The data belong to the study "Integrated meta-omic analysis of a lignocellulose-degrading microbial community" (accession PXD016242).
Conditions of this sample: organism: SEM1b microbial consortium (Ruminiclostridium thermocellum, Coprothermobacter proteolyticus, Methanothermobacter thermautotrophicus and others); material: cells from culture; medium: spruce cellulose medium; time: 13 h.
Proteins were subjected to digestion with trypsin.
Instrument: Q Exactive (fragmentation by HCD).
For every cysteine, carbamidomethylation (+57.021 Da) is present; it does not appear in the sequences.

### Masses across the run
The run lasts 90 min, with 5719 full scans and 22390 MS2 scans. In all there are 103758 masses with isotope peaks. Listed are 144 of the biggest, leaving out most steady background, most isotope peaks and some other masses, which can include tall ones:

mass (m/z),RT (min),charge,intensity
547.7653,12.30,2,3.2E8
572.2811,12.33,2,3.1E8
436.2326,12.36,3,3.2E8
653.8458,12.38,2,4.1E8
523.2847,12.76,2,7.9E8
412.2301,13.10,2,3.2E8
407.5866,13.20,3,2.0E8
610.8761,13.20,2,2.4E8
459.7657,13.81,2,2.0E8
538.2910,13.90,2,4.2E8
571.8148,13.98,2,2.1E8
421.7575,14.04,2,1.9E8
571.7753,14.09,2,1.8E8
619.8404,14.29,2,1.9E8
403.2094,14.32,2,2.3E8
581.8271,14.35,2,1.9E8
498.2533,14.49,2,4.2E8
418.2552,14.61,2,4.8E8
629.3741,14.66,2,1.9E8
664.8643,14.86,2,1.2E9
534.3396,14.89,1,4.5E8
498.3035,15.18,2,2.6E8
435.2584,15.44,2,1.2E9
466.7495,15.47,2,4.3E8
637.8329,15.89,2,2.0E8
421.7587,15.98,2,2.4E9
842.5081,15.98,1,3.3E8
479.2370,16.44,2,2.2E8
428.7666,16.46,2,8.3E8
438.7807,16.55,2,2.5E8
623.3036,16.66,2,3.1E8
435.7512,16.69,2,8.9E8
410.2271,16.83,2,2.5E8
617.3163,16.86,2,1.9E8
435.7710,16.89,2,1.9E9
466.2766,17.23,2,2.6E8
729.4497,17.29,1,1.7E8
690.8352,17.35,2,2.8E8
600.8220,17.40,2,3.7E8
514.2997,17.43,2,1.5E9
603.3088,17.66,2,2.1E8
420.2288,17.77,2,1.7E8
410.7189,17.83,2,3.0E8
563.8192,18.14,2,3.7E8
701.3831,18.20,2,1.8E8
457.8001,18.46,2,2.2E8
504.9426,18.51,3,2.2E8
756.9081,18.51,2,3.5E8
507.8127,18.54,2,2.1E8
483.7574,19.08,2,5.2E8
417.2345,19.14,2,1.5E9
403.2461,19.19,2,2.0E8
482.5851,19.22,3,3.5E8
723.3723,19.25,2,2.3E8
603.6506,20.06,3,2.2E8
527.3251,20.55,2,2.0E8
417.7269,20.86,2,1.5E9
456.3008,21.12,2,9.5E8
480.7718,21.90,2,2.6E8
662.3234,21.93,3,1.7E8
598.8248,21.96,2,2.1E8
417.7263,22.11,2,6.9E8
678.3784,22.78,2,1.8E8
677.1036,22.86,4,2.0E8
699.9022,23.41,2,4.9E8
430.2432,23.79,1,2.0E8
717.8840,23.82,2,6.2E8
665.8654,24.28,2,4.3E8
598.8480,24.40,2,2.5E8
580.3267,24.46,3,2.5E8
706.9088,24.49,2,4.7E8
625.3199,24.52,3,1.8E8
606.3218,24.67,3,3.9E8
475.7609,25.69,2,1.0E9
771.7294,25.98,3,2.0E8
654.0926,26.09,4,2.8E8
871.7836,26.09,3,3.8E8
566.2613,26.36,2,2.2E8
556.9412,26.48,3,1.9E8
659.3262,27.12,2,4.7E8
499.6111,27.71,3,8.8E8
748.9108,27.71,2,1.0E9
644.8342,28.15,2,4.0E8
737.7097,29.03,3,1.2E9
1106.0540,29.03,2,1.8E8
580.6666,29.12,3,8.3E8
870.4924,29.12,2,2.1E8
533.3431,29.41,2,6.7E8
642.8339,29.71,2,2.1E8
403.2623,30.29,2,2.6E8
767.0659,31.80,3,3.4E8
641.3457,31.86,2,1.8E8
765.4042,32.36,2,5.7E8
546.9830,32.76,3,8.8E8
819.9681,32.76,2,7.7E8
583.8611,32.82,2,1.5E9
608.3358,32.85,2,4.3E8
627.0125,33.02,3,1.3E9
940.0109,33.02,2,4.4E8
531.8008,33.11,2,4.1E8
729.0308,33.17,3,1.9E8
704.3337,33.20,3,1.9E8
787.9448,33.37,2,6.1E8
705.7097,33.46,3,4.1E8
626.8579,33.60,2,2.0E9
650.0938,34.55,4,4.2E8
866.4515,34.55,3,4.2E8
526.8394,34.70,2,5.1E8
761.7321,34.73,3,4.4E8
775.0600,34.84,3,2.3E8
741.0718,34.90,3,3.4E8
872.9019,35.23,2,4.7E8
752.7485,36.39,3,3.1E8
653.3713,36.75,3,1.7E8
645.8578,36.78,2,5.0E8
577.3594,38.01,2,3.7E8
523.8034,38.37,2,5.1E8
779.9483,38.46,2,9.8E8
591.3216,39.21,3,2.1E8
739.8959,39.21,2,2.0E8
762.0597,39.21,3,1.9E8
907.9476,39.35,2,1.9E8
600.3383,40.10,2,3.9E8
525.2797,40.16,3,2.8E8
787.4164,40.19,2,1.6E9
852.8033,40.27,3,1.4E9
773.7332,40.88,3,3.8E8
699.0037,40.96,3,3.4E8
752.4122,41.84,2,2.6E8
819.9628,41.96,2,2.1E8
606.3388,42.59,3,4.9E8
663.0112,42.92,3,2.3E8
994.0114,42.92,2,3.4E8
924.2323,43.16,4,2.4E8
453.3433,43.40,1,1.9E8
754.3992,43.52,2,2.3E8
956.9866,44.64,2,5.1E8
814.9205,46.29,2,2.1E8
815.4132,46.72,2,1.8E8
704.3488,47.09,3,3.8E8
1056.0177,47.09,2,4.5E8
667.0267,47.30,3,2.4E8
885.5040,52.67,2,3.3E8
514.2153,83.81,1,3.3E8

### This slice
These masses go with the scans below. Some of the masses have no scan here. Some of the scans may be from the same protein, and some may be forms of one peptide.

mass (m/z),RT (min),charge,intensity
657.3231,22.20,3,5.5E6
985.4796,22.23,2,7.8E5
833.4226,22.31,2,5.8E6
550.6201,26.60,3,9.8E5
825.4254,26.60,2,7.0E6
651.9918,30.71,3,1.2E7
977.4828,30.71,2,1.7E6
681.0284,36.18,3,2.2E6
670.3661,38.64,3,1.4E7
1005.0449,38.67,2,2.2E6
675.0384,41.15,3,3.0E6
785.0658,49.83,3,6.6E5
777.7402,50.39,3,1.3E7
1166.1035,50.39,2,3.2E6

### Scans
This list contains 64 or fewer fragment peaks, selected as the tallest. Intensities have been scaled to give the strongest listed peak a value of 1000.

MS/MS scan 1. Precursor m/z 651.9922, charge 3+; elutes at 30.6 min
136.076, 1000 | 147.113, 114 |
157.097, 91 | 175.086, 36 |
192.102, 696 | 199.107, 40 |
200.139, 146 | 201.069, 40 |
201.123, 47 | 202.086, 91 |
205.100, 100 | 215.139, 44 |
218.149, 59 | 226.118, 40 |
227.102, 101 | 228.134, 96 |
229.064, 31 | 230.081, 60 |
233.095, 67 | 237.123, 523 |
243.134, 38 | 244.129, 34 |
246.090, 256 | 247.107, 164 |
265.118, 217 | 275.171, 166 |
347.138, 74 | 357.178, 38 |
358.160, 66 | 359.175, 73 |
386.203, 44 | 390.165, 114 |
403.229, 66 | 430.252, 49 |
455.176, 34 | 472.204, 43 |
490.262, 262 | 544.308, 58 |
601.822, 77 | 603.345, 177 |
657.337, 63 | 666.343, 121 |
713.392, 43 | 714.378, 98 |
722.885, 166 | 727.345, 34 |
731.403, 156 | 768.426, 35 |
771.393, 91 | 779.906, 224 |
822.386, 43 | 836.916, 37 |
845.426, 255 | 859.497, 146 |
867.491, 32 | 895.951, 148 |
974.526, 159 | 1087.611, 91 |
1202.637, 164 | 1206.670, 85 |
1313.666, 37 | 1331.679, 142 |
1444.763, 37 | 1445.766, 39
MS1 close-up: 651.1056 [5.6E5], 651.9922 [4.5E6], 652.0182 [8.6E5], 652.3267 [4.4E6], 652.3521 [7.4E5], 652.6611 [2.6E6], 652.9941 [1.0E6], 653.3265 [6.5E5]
Peak identities: 147.113 (y1+ +K) | 218.149 (y2+ +A) | 275.171 (y3+ +G) | 403.229 (y4+ +Q) | 490.262 (y5+ +S) | 603.345 (y6+ +L) | 731.403 (y7+ +Q) | 859.497 (y8+ +K) | 430.252 (y8++) | 974.526 (y9+ +D) | 1087.611 (y10+ +L) | 544.308 (y10++) | 1202.637 (y11+ +D) | 601.822 (y11++) | 1331.679 (y12+ +E) | 666.343 (y12++) | 1444.763 (y13+ +L) | 722.885 (y13++) | 779.906 (y14++ +N) | 845.426 (y15++ +M) | 895.951 (y16++ +T) | 265.118 (b2+ +YT) | 200.139 (y2-H2O+) | 201.123 (y2-NH3+) | 386.203 (y4-NH3+) | 713.392 (y7-H2O+) | 714.378 (y7-NH3+) | 1313.666 (y12-H2O+) | 657.337 (y12-H2O++) | 771.393 (y14-NH3++) | 836.916 (y15-NH3++) | 247.107 (b2-H2O+) | 237.123 (a2+) | 205.100 (int TM-CO) | 215.139 (int LE-CO) | 228.134 (int NL) | 233.095 (int TM) | 243.134 (int LE) | 244.129 (int DK) | 246.090 (int MN) | 347.138 (int TMN) | 357.178 (int NLE) | 358.160 (int LED) | 359.175 (int MNL) | 472.204 (int NLED) | 136.076 (Imm-Y) | 1445.766 (y13+ iso1)
ID: YTMNLEDLDKQLSQGAK
Est. probability: 0.99

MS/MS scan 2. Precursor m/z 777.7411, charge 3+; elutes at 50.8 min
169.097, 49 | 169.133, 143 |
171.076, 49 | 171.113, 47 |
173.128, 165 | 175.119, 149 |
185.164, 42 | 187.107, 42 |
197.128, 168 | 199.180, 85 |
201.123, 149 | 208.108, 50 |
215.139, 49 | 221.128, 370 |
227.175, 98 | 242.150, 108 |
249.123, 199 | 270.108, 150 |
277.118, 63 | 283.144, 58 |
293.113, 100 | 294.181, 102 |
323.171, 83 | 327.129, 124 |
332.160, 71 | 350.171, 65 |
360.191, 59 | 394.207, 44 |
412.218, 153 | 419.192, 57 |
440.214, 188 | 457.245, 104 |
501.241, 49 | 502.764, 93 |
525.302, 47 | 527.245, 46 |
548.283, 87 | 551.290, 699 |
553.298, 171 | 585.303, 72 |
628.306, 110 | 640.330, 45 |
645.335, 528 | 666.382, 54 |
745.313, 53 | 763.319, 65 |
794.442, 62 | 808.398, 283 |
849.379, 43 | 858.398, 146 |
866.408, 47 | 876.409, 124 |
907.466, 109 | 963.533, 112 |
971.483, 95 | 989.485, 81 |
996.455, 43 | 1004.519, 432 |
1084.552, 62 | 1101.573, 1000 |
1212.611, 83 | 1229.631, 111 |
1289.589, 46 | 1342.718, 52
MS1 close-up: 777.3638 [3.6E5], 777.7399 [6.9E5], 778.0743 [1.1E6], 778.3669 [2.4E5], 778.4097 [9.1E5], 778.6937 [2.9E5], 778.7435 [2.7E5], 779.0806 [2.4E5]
Peak identities: 175.119 (y1+ +R) | 548.283 (y4+ +PFE) | 645.335 (y5+ +P) | 323.171 (y5++) | 808.398 (y6+ +Y) | 907.466 (y7+ +V) | 1004.519 (y8+ +P) | 502.764 (y8++) | 1101.573 (y9+ +P) | 551.290 (y9++) | 1229.631 (y10+ +Q) | 1342.718 (y11+ +I) | 249.123 (b2+ +TF) | 350.171 (b3+ +T) | 763.319 (b8+) | 876.409 (b9+ +I) | 989.485 (b10+ +I) | 628.306 (y5-NH3+) | 332.160 (b3-H2O+) | 419.192 (b4-H2O+) | 745.313 (b8-H2O+) | 858.398 (b9-H2O+) | 971.483 (b10-H2O+) | 221.128 (a2+) | 169.133 (int PV-CO) | 171.113 (int GI) | 197.128 (int PV) | 199.180 (int II-CO) | 227.175 (int II) | 242.150 (int IQ) | 270.108 (int PGD) | 277.118 (int FE) | 294.181 (int PPV) | 327.129 (int PGDG) | 360.191 (int PVY) | 440.214 (int PGDGI) | 457.245 (int PPVY) | 553.298 (int PGDGII)
ID: TFTSPGDGIIIQPPVYPPFER
Est. probability: 0.99

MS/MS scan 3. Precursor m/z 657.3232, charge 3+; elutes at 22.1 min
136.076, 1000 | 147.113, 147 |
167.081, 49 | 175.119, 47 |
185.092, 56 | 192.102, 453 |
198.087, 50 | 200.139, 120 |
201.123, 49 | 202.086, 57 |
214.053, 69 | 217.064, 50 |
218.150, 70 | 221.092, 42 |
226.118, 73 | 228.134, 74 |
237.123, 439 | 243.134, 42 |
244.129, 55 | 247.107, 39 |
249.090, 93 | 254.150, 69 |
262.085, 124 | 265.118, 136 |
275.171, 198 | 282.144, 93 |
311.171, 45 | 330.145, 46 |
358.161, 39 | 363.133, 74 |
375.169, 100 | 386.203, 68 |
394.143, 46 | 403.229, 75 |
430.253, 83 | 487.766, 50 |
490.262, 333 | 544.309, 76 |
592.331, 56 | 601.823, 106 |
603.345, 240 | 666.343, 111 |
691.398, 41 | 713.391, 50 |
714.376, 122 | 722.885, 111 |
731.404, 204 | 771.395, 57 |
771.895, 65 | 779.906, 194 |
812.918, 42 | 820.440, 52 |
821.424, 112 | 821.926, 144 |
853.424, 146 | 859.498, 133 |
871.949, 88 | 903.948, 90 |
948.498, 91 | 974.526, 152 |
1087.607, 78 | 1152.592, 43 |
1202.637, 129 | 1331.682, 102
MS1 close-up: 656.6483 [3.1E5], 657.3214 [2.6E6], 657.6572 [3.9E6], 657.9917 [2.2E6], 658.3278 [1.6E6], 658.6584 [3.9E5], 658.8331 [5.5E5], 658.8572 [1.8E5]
Compared with scan 1, the neutral mass is about 15.99 Da heavier. The peaks in common include scan 1's y10+, y10++, y11+, y11++, y12+, y12++, y13++ and y14++. Moved by the same mass, divided by the ion's charge: scan 1's y15++ to 853.424, y16++ to 903.948.
Peak identities: 147.113 (y1+ +K) | 218.150 (y2+ +A) | 275.171 (y3+ +G) | 403.229 (y4+ +Q) | 490.262 (y5+ +S) | 603.345 (y6+ +L) | 731.404 (y7+ +Q) | 859.498 (y8+ +K) | 430.253 (y8++) | 974.526 (y9+ +D) | 487.766 (y9++) | 1087.607 (y10+ +L) | 544.309 (y10++) | 1202.637 (y11+ +D) | 601.823 (y11++) | 1331.682 (y12+ +E) | 666.343 (y12++) | 722.885 (y13++ +L) | 779.906 (y14++ +N) | 853.424 (y15++ +M(ox)) | 903.948 (y16++ +T) | 265.118 (b2+ +YT) | 200.139 (y2-H2O+) | 201.123 (y2-NH3+) | 386.203 (y4-NH3+) | 713.391 (y7-H2O+) | 714.376 (y7-NH3+) | 771.395 (y14-NH3++) | 821.424 (y15-CH4SO++) | 871.949 (y16-CH4SO++) | 247.107 (b2-H2O+) | 394.143 (b3-H2O+) | 237.123 (a2+) | 228.134 (int NL) | 243.134 (int LE) | 244.129 (int DK) | 249.090 (int TM(ox)) | 262.085 (int M(ox)N) | 358.161 (int LED) | 363.133 (int TM(ox)N) | 375.169 (int M(ox)NL) | 136.076 (Imm-Y) | 771.895 (y14-NH3++ iso1) | 821.926 (y15-CH4SO++ iso1)
ID: YTM(ox)NLEDLDKQLSQGAK
Est. probability: 0.99

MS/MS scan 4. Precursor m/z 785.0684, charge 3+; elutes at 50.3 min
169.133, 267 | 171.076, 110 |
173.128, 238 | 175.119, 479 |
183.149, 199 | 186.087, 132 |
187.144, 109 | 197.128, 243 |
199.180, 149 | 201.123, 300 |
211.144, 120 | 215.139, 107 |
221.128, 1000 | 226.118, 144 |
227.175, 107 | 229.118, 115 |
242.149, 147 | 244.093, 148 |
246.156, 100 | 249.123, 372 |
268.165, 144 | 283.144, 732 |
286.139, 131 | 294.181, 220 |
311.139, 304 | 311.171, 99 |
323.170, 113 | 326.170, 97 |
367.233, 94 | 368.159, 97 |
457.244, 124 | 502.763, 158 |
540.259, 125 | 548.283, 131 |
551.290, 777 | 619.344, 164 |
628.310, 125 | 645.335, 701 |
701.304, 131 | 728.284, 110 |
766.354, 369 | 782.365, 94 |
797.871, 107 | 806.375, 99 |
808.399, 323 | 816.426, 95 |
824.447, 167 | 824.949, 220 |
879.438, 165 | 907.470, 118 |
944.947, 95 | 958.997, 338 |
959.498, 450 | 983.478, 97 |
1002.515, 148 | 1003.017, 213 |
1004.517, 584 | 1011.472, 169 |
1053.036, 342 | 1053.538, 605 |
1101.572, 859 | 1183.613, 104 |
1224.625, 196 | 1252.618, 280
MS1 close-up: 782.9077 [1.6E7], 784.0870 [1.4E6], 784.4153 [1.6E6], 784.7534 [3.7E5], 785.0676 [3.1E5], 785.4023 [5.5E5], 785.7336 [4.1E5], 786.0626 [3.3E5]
Relative to scan 2, this peptide measures about 21.98 Da heavier. The peaks in common include that scan's y5+, y5++, y6+, y7+, y8+, y8++, y9+ and y9++. Moved by the same mass: that scan's b10+ to 1011.472.
Peak identities: 175.119 (y1+ +R) | 226.118 (y3++ +FE) | 548.283 (y4+ +P) | 645.335 (y5+ +P) | 323.170 (y5++) | 808.399 (y6+ +Y) | 907.470 (y7+ +V) | 1004.517 (y8+ +P) | 502.763 (y8++) | 1101.572 (y9+ +P) | 551.290 (y9++) | 958.997 (y17++) | 1002.515 (y18++ +S) | 1053.036 (y19++ +T) | 249.123 (b2+ +TF) | 728.284 (b7+) | 1011.472 (b10+ +GII) | 1252.618 (b12+ +IQ) | 628.310 (y5-NH3+) | 221.128 (a2+) | 983.478 (a10+) | 1224.625 (a12+) | 169.133 (int PV-CO) | 197.128 (int PV) | 199.180 (int II-CO) | 227.175 (int II) | 242.149 (int IQ) | 286.139 (int TSP) | 294.181 (int PPV) | 457.244 (int PPVY) | 959.498 (y17++ iso1) | 1003.017 (y18++ iso1) | 1053.538 (y19++ iso1)
ID: TFTSPGDGIIIQPPVYPPFER and a sodium ion in place of a proton (+21.982 Da), position not fixed by the fragments
Est. probability: 0.90

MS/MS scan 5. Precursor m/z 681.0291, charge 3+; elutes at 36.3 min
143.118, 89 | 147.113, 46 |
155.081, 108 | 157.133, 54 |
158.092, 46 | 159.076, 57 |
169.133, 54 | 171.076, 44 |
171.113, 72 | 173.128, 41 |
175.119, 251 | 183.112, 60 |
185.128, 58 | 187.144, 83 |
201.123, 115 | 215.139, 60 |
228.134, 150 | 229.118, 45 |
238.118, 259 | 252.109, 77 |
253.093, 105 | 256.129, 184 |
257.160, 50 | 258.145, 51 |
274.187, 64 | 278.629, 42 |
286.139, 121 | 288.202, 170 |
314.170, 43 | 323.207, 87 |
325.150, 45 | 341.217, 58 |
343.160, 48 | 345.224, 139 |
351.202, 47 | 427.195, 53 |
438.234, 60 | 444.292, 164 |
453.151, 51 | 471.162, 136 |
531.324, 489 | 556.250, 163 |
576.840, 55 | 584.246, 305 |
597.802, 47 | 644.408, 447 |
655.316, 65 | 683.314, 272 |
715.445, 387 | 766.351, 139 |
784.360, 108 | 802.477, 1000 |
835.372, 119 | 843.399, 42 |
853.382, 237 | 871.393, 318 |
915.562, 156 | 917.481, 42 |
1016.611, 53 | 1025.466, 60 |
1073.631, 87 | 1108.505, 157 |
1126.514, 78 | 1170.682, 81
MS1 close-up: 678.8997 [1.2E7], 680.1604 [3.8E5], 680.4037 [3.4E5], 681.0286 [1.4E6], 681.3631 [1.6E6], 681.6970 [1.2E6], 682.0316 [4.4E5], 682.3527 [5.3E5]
Peak identities: 175.119 (y1+ +R) | 274.187 (y2+ +V) | 345.224 (y3+ +A) | 444.292 (y4+ +V) | 531.324 (y5+ +S) | 644.408 (y6+ +L) | 715.445 (y7+ +A) | 802.477 (y8+ +S) | 915.562 (y9+ +I) | 1016.611 (y10+ +T) | 1073.631 (y11+ +G) | 1170.682 (y12+ +P) | 253.093 (b2+ +HD) | 471.162 (b3+ +W(diox)) | 584.246 (b4+ +I) | 683.314 (b5+ +V) | 784.360 (b6+ +T) | 871.393 (b7+ +S) | 1025.466 (b9+ +PG) | 1126.514 (b10+ +T) | 158.092 (y1-NH3+) | 257.160 (y2-NH3+) | 576.840 (y12-H2O++) | 453.151 (b3-H2O+) | 766.351 (b6-H2O+) | 853.382 (b7-H2O+) | 427.195 (b7-H2O++) | 1108.505 (b10-H2O+) | 556.250 (a4+) | 655.316 (a5+) | 843.399 (a7+) | 143.118 (int VA-CO) | 155.081 (int PG) | 157.133 (int AL-CO) | 159.076 (int GT) | 171.113 (int VA) | 173.128 (int VT-CO) | 183.112 (int VT-H2O) | 185.128 (int AL) | 187.144 (int TI-CO) | 201.123 (int VT) | 215.139 (int TI) | 238.118 (int PGT-H2O) | 256.129 (int PGT) | 258.145 (int SVA) | 286.139 (int TSP) | 343.160 (int TSPG)
ID: HDW(diox)IVTSPGTISALSVAVR
Est. probability: 0.90

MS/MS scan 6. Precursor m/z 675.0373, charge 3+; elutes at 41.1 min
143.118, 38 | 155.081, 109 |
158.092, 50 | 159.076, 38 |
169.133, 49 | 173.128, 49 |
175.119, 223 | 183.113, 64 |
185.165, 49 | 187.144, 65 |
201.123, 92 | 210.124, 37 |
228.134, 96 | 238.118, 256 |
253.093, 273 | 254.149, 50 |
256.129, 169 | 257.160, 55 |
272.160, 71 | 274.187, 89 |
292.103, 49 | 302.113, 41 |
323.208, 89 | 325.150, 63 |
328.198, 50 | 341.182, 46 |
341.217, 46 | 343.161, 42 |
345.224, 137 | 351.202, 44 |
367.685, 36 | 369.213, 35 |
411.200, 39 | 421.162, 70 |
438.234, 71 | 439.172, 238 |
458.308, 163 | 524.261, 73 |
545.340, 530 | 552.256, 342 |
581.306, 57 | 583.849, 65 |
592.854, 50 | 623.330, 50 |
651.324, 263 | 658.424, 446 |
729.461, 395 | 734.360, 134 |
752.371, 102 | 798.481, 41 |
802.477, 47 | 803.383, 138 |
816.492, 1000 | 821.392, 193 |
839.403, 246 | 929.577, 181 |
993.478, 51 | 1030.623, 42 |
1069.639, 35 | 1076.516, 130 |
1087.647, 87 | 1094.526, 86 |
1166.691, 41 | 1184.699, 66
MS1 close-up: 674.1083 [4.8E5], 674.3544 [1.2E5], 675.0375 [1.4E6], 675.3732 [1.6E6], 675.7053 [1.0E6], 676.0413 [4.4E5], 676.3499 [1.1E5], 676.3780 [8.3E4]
Peak identities: nothing assigned
ID: no reliable match

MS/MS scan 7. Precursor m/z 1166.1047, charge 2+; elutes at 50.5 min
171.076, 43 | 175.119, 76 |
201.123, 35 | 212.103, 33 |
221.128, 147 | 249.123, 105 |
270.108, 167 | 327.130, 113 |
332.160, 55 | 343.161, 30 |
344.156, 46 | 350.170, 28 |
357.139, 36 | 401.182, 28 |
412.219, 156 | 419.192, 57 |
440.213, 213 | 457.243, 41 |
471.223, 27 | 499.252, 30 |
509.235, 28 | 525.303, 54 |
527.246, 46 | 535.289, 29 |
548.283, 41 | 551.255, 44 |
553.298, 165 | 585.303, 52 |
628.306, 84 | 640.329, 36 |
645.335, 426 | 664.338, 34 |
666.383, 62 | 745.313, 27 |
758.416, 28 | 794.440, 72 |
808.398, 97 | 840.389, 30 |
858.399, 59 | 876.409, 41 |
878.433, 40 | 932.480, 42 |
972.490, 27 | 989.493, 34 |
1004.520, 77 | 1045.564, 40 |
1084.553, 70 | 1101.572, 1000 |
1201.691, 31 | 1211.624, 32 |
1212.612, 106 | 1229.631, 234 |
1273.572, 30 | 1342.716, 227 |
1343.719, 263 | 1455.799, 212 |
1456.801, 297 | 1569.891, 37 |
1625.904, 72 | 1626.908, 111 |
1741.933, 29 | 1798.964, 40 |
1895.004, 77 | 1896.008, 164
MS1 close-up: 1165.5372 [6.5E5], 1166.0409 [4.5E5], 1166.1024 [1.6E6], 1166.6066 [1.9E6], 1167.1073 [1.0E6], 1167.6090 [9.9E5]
The same neutral mass as scan 2, at another charge and at about the same time. Shared peaks include that scan's y1+, y4+, y5+, y6+, y8+, y9+, y10+ and y11+.
Peak identities: 175.119 (y1+ +R) | 548.283 (y4+ +PFE) | 645.335 (y5+ +P) | 808.398 (y6+ +Y) | 1004.520 (y8+ +PV) | 1101.572 (y9+ +P) | 1229.631 (y10+ +Q) | 1342.716 (y11+ +I) | 1455.799 (y12+ +I) | 1625.904 (y14+ +GI) | 1895.004 (y17+ +PGD) | 249.123 (b2+ +TF) | 350.170 (b3+ +T) | 876.409 (b9+) | 989.493 (b10+ +I) | 628.306 (y5-NH3+) | 1211.624 (y10-H2O+) | 332.160 (b3-H2O+) | 419.192 (b4-H2O+) | 745.313 (b8-H2O+) | 858.399 (b9-H2O+) | 221.128 (a2+) | 270.108 (int PGD) | 327.130 (int PGDG) | 343.161 (int TSPG) | 357.139 (int SPGD) | 440.213 (int PGDGI) | 457.243 (int PPVY) | 471.223 (int PPFE) | 553.298 (int PGDGII) | 1343.719 (y11+ iso1) | 1456.801 (y12+ iso1) | 1626.908 (y14+ iso1) | 1896.008 (y17+ iso1)
ID: TFTSPGDGIIIQPPVYPPFER
Est. probability: 0.99

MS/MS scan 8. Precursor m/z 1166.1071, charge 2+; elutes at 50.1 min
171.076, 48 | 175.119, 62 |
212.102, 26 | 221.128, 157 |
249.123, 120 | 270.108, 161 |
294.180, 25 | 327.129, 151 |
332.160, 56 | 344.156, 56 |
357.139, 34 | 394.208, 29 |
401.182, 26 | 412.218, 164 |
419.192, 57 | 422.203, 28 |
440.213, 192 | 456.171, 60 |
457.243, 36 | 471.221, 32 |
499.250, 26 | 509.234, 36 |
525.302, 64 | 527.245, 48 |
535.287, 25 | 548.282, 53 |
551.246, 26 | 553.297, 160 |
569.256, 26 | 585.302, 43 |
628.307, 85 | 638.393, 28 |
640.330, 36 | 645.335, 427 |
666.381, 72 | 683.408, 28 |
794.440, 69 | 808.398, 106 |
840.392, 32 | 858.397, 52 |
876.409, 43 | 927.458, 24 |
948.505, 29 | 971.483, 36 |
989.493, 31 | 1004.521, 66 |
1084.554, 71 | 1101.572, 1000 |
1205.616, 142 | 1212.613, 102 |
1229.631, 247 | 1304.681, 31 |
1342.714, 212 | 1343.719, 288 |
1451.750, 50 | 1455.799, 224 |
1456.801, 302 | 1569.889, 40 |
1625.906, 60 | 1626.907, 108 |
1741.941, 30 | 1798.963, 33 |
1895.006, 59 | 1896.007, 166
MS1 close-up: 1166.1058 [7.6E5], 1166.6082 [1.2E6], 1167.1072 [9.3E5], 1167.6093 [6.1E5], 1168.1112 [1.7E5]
The same neutral mass as scan 2, in a different charge state. The peaks in common include scan 2's y1+, y4+, y5+, y6+, y8+, y9+, y10+ and y11+.
Peak identities: 175.119 (y1+ +R) | 548.282 (y4+ +PFE) | 645.335 (y5+ +P) | 808.398 (y6+ +Y) | 1004.521 (y8+ +PV) | 1101.572 (y9+ +P) | 1229.631 (y10+ +Q) | 1342.714 (y11+ +I) | 1455.799 (y12+ +I) | 1625.906 (y14+ +GI) | 1895.006 (y17+ +PGD) | 249.123 (b2+ +TF) | 876.409 (b9+) | 989.493 (b10+ +I) | 628.307 (y5-NH3+) | 332.160 (b3-H2O+) | 419.192 (b4-H2O+) | 858.397 (b9-H2O+) | 971.483 (b10-H2O+) | 221.128 (a2+) | 270.108 (int PGD) | 294.180 (int PPV) | 327.129 (int PGDG) | 357.139 (int SPGD) | 440.213 (int PGDGI) | 457.243 (int PPVY) | 471.221 (int PPFE) | 553.297 (int PGDGII) | 1343.719 (y11+ iso1) | 1456.801 (y12+ iso1) | 1626.907 (y14+ iso1)
ID: TFTSPGDGIIIQPPVYPPFER
Est. probability: 0.99

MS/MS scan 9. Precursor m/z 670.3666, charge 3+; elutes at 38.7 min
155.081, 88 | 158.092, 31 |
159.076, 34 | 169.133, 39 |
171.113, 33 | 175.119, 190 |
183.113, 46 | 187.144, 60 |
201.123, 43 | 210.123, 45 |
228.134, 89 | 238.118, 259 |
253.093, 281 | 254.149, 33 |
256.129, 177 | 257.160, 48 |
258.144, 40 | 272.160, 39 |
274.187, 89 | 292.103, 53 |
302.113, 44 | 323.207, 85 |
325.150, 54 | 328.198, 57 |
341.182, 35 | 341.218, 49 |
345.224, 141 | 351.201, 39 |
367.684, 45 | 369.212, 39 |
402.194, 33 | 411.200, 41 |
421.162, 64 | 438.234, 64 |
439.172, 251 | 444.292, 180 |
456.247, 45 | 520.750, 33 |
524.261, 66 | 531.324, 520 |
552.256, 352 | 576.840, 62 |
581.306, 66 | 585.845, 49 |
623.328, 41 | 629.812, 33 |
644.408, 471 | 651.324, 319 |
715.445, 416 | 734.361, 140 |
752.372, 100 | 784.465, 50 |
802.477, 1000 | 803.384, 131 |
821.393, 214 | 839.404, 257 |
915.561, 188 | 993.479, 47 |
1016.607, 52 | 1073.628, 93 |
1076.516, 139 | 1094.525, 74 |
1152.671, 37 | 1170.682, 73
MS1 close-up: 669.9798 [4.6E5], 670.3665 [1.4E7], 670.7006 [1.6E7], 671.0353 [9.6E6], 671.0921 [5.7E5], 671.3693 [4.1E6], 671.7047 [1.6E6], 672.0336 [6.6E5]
Relative to scan 5, this peptide measures about 31.99 Da lighter. Shared peaks include scan 5's y5+, y6+, y7+, y8+, y9+, y10+, y11+ and y12+. Shifted by that mass: scan 5's b3+ to 439.172, b4+ to 552.256, b5+ to 651.324, b6+ to 752.372, b7+ to 839.404.
Peak identities: 175.119 (y1+ +R) | 274.187 (y2+ +V) | 345.224 (y3+ +A) | 444.292 (y4+ +V) | 531.324 (y5+ +S) | 644.408 (y6+ +L) | 715.445 (y7+ +A) | 802.477 (y8+ +S) | 915.561 (y9+ +I) | 1016.607 (y10+ +T) | 1073.628 (y11+ +G) | 1170.682 (y12+ +P) | 585.845 (y12++) | 253.093 (b2+ +HD) | 439.172 (b3+ +W) | 552.256 (b4+ +I) | 651.324 (b5+ +V) | 752.372 (b6+ +T) | 839.404 (b7+ +S) | 993.479 (b9+ +PG) | 1094.525 (b10+ +T) | 158.092 (y1-NH3+) | 257.160 (y2-NH3+) | 328.198 (y3-NH3+) | 784.465 (y8-H2O+) | 1152.671 (y12-H2O+) | 576.840 (y12-H2O++) | 421.162 (b3-H2O+) | 734.361 (b6-H2O+) | 367.684 (b6-H2O++) | 821.393 (b7-H2O+) | 411.200 (b7-H2O++) | 1076.516 (b10-H2O+) | 524.261 (a4+) | 623.328 (a5+) | 155.081 (int PG) | 159.076 (int GT) | 171.113 (int VA) | 183.113 (int VT-H2O) | 201.123 (int VT) | 238.118 (int PGT-H2O) | 254.149 (int GTI-H2O) | 256.129 (int PGT) | 258.144 (int SVA) | 272.160 (int GTI) | 302.113 (int DW) | 369.212 (int PGTI) | 456.247 (int PGTIS)
ID: HDWIVTSPGTISALSVAVR
Est. probability: 0.99

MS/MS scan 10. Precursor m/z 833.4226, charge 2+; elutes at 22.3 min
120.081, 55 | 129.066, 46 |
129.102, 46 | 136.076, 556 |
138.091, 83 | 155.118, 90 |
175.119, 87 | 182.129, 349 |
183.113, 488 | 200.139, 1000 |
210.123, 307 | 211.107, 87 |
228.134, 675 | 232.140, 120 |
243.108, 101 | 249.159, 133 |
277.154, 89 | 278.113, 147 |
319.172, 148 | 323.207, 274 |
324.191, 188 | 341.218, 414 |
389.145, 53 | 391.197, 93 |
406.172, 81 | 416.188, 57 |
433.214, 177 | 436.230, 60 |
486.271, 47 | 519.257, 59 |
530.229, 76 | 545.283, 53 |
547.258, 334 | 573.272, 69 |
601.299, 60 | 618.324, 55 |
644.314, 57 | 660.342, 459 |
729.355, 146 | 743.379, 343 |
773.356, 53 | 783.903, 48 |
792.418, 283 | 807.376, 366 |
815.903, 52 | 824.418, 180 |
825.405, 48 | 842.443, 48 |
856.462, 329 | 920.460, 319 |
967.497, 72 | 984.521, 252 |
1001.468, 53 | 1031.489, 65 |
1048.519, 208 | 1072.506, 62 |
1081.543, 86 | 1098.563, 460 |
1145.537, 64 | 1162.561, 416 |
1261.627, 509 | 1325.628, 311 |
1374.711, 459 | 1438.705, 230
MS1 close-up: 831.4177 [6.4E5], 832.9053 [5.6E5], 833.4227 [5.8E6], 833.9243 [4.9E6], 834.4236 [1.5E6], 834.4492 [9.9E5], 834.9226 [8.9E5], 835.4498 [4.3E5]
Peak identities: 175.119 (y1+ +R) | 232.140 (y2+ +G) | 319.172 (y3+ +S) | 433.214 (y4+ +N) | 547.258 (y5+ +N) | 660.342 (y6+ +L) | 807.376 (y7+ +M(ox)) | 920.460 (y8+ +L) | 1048.519 (y9+ +Q) | 1162.561 (y10+ +N) | 1325.628 (y11+ +Y) | 1438.705 (y12+ +L) | 228.134 (b2+ +QV) | 341.218 (b3+ +L) | 618.324 (b5+ +YN) | 416.188 (y4-NH3+) | 530.229 (y5-NH3+) | 743.379 (y7-CH4SO+) | 856.462 (y8-CH4SO+) | 984.521 (y9-CH4SO+) | 1031.489 (y9-NH3+) | 1098.563 (y10-CH4SO+) | 1145.537 (y10-NH3+) | 573.272 (y10-NH3++) | 1261.627 (y11-CH4SO+) | 1374.711 (y12-CH4SO+) | 210.123 (b2-H2O+) | 211.107 (b2-NH3+) | 323.207 (b3-H2O+) | 324.191 (b3-NH3+) | 486.271 (b4-H2O+) | 601.299 (b5-NH3+) | 729.355 (b6-NH3+) | 842.443 (b7-NH3+) | 200.139 (a2+) | 824.418 (p-H2O++) | 243.108 (int NQ) | 249.159 (int LY-CO) | 277.154 (int LY) | 278.113 (int YN) | 391.197 (int LYN) | 406.172 (int YNQ) | 519.257 (int LYNQ) | 136.076 (Imm-Y)
ID: QVLYNQLM(ox)LNNSGR
Est. probability: 0.99

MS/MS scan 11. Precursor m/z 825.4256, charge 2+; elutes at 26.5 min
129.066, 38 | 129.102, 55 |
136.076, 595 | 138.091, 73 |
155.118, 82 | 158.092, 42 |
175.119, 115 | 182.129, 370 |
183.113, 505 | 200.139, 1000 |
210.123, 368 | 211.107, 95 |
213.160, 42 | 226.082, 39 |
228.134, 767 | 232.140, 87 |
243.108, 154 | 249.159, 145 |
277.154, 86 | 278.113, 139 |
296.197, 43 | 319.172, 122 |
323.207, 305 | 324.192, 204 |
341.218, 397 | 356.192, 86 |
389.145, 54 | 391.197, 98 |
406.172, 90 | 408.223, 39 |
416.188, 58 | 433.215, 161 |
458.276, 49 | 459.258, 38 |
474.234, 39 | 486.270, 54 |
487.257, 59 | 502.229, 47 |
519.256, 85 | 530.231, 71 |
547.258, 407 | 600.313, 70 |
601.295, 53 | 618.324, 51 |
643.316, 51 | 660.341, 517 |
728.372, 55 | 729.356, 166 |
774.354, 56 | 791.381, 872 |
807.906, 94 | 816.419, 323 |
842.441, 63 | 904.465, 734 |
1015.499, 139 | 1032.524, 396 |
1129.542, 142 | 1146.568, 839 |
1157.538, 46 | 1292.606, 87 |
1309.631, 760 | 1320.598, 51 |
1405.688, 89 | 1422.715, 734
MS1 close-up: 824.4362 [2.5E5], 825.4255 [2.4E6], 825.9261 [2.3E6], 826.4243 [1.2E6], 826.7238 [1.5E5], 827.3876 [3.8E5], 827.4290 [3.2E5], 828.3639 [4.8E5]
Relative to scan 10, this peptide measures about 15.99 Da lighter. Recurring here: that scan's b3+, b5+, y1+, y2+, y3+, y4+, y5+ and y6+. Shifted by that mass: that scan's y7+ to 791.381, y8+ to 904.465, y9+ to 1032.524, y10+ to 1146.568, y11+ to 1309.631.
Peak identities: 175.119 (y1+ +R) | 232.140 (y2+ +G) | 319.172 (y3+ +S) | 433.215 (y4+ +N) | 547.258 (y5+ +N) | 660.341 (y6+ +L) | 791.381 (y7+ +M) | 904.465 (y8+ +L) | 1032.524 (y9+ +Q) | 1146.568 (y10+ +N) | 1309.631 (y11+ +Y) | 1422.715 (y12+ +L) | 228.134 (b2+ +QV) | 341.218 (b3+ +L) | 618.324 (b5+ +YN) | 158.092 (y1-NH3+) | 416.188 (y4-NH3+) | 530.231 (y5-NH3+) | 643.316 (y6-NH3+) | 774.354 (y7-NH3+) | 1015.499 (y9-NH3+) | 1129.542 (y10-NH3+) | 1292.606 (y11-NH3+) | 1405.688 (y12-NH3+) | 210.123 (b2-H2O+) | 211.107 (b2-NH3+) | 323.207 (b3-H2O+) | 324.192 (b3-NH3+) | 486.270 (b4-H2O+) | 487.257 (b4-NH3+) | 600.313 (b5-H2O+) | 601.295 (b5-NH3+) | 728.372 (b6-H2O+) | 729.356 (b6-NH3+) | 842.441 (b7-NH3+) | 200.139 (a2+) | 816.419 (p-H2O++) | 213.160 (int VL) | 243.108 (int NQ) | 249.159 (int LY-CO) | 277.154 (int LY) | 278.113 (int YN) | 356.192 (int NQL) | 391.197 (int LYN) | 406.172 (int YNQ) | 519.256 (int LYNQ) | 136.076 (Imm-Y)
ID: QVLYNQLMLNNSGR
Est. probability: 0.99

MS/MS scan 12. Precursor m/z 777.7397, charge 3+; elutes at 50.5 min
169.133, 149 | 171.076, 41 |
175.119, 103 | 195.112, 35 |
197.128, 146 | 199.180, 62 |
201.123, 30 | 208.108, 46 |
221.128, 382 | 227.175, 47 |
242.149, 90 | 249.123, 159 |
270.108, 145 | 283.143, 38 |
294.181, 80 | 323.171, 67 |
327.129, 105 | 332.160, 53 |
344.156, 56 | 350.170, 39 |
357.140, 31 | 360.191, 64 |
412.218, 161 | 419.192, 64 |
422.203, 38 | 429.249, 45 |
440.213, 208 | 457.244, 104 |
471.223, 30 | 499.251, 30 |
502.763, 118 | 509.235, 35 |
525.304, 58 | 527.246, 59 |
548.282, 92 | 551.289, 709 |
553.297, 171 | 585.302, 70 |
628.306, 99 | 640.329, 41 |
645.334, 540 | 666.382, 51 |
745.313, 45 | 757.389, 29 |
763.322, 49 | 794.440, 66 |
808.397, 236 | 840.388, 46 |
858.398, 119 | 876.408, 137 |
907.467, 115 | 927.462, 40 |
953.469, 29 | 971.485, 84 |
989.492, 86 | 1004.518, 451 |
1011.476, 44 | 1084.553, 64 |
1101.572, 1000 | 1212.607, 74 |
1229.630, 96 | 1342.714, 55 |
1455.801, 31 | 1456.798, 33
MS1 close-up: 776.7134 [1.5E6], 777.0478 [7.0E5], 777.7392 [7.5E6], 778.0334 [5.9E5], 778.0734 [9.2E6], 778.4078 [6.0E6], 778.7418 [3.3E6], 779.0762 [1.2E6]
The same neutral mass as scan 8, in a different charge state and at about the same time. Recurring here: that scan's y4+, y5+, y6+, y8+, y9+, y10+, y11+ and y12+.
Peak identities: 175.119 (y1+ +R) | 548.282 (y4+ +PFE) | 645.334 (y5+ +P) | 323.171 (y5++) | 808.397 (y6+ +Y) | 907.467 (y7+ +V) | 1004.518 (y8+ +P) | 502.763 (y8++) | 1101.572 (y9+ +P) | 551.289 (y9++) | 1229.630 (y10+ +Q) | 1342.714 (y11+ +I) | 1455.801 (y12+ +I) | 249.123 (b2+ +TF) | 350.170 (b3+ +T) | 763.322 (b8+) | 876.408 (b9+ +I) | 989.492 (b10+ +I) | 628.306 (y5-NH3+) | 332.160 (b3-H2O+) | 419.192 (b4-H2O+) | 745.313 (b8-H2O+) | 858.398 (b9-H2O+) | 971.485 (b10-H2O+) | 221.128 (a2+) | 169.133 (int PV-CO) | 195.112 (int PP) | 197.128 (int PV) | 199.180 (int II-CO) | 227.175 (int II) | 242.149 (int IQ) | 270.108 (int PGD) | 294.181 (int PPV) | 327.129 (int PGDG) | 357.140 (int SPGD) | 360.191 (int PVY) | 440.213 (int PGDGI) | 457.244 (int PPVY) | 471.223 (int PPFE) | 553.297 (int PGDGII) | 1456.798 (y12+ iso1)
ID: TFTSPGDGIIIQPPVYPPFER
Est. probability: 0.99

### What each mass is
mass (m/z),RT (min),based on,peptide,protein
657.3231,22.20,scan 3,YTM(ox)NLEDLDKQLSQGAK,cysteine-S-conjugate beta-lyase (B5Y668)
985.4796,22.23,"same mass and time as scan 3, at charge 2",YTM(ox)NLEDLDKQLSQGAK,cysteine-S-conjugate beta-lyase (B5Y668)
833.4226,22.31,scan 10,QVLYNQLM(ox)LNNSGR,cysteine-S-conjugate beta-lyase (B5Y668)
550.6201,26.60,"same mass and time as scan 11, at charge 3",QVLYNQLMLNNSGR,cysteine-S-conjugate beta-lyase (B5Y668)
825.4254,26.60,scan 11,QVLYNQLMLNNSGR,cysteine-S-conjugate beta-lyase (B5Y668)
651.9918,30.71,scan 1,YTMNLEDLDKQLSQGAK,cysteine-S-conjugate beta-lyase (B5Y668)
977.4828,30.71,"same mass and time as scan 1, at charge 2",YTMNLEDLDKQLSQGAK,cysteine-S-conjugate beta-lyase (B5Y668)
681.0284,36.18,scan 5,HDW(diox)IVTSPGTISALSVAVR,cysteine-S-conjugate beta-lyase (B5Y668)
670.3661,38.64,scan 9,HDWIVTSPGTISALSVAVR,cysteine-S-conjugate beta-lyase (B5Y668)
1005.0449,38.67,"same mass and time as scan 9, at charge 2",HDWIVTSPGTISALSVAVR,cysteine-S-conjugate beta-lyase (B5Y668)
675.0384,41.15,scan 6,unknown,-
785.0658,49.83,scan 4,TFTSPGDGIIIQPPVYPPFER with a sodium ion in place of a proton (+21.982 Da); the site is not settled,cysteine-S-conjugate beta-lyase (B5Y668)
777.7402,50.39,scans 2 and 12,TFTSPGDGIIIQPPVYPPFER,cysteine-S-conjugate beta-lyase (B5Y668)
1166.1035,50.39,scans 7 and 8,TFTSPGDGIIIQPPVYPPFER,cysteine-S-conjugate beta-lyase (B5Y668)

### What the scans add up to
- Scans 1, 2, 3, 4, 5, 7, 8, 9, 10, 11 and 12: 4 peptides of cysteine-S-conjugate beta-lyase (COPRO5265_1490, B5Y668, Coprothermobacter proteolyticus). These scans cover residues 88-127 and 135-165 of its 391 residues.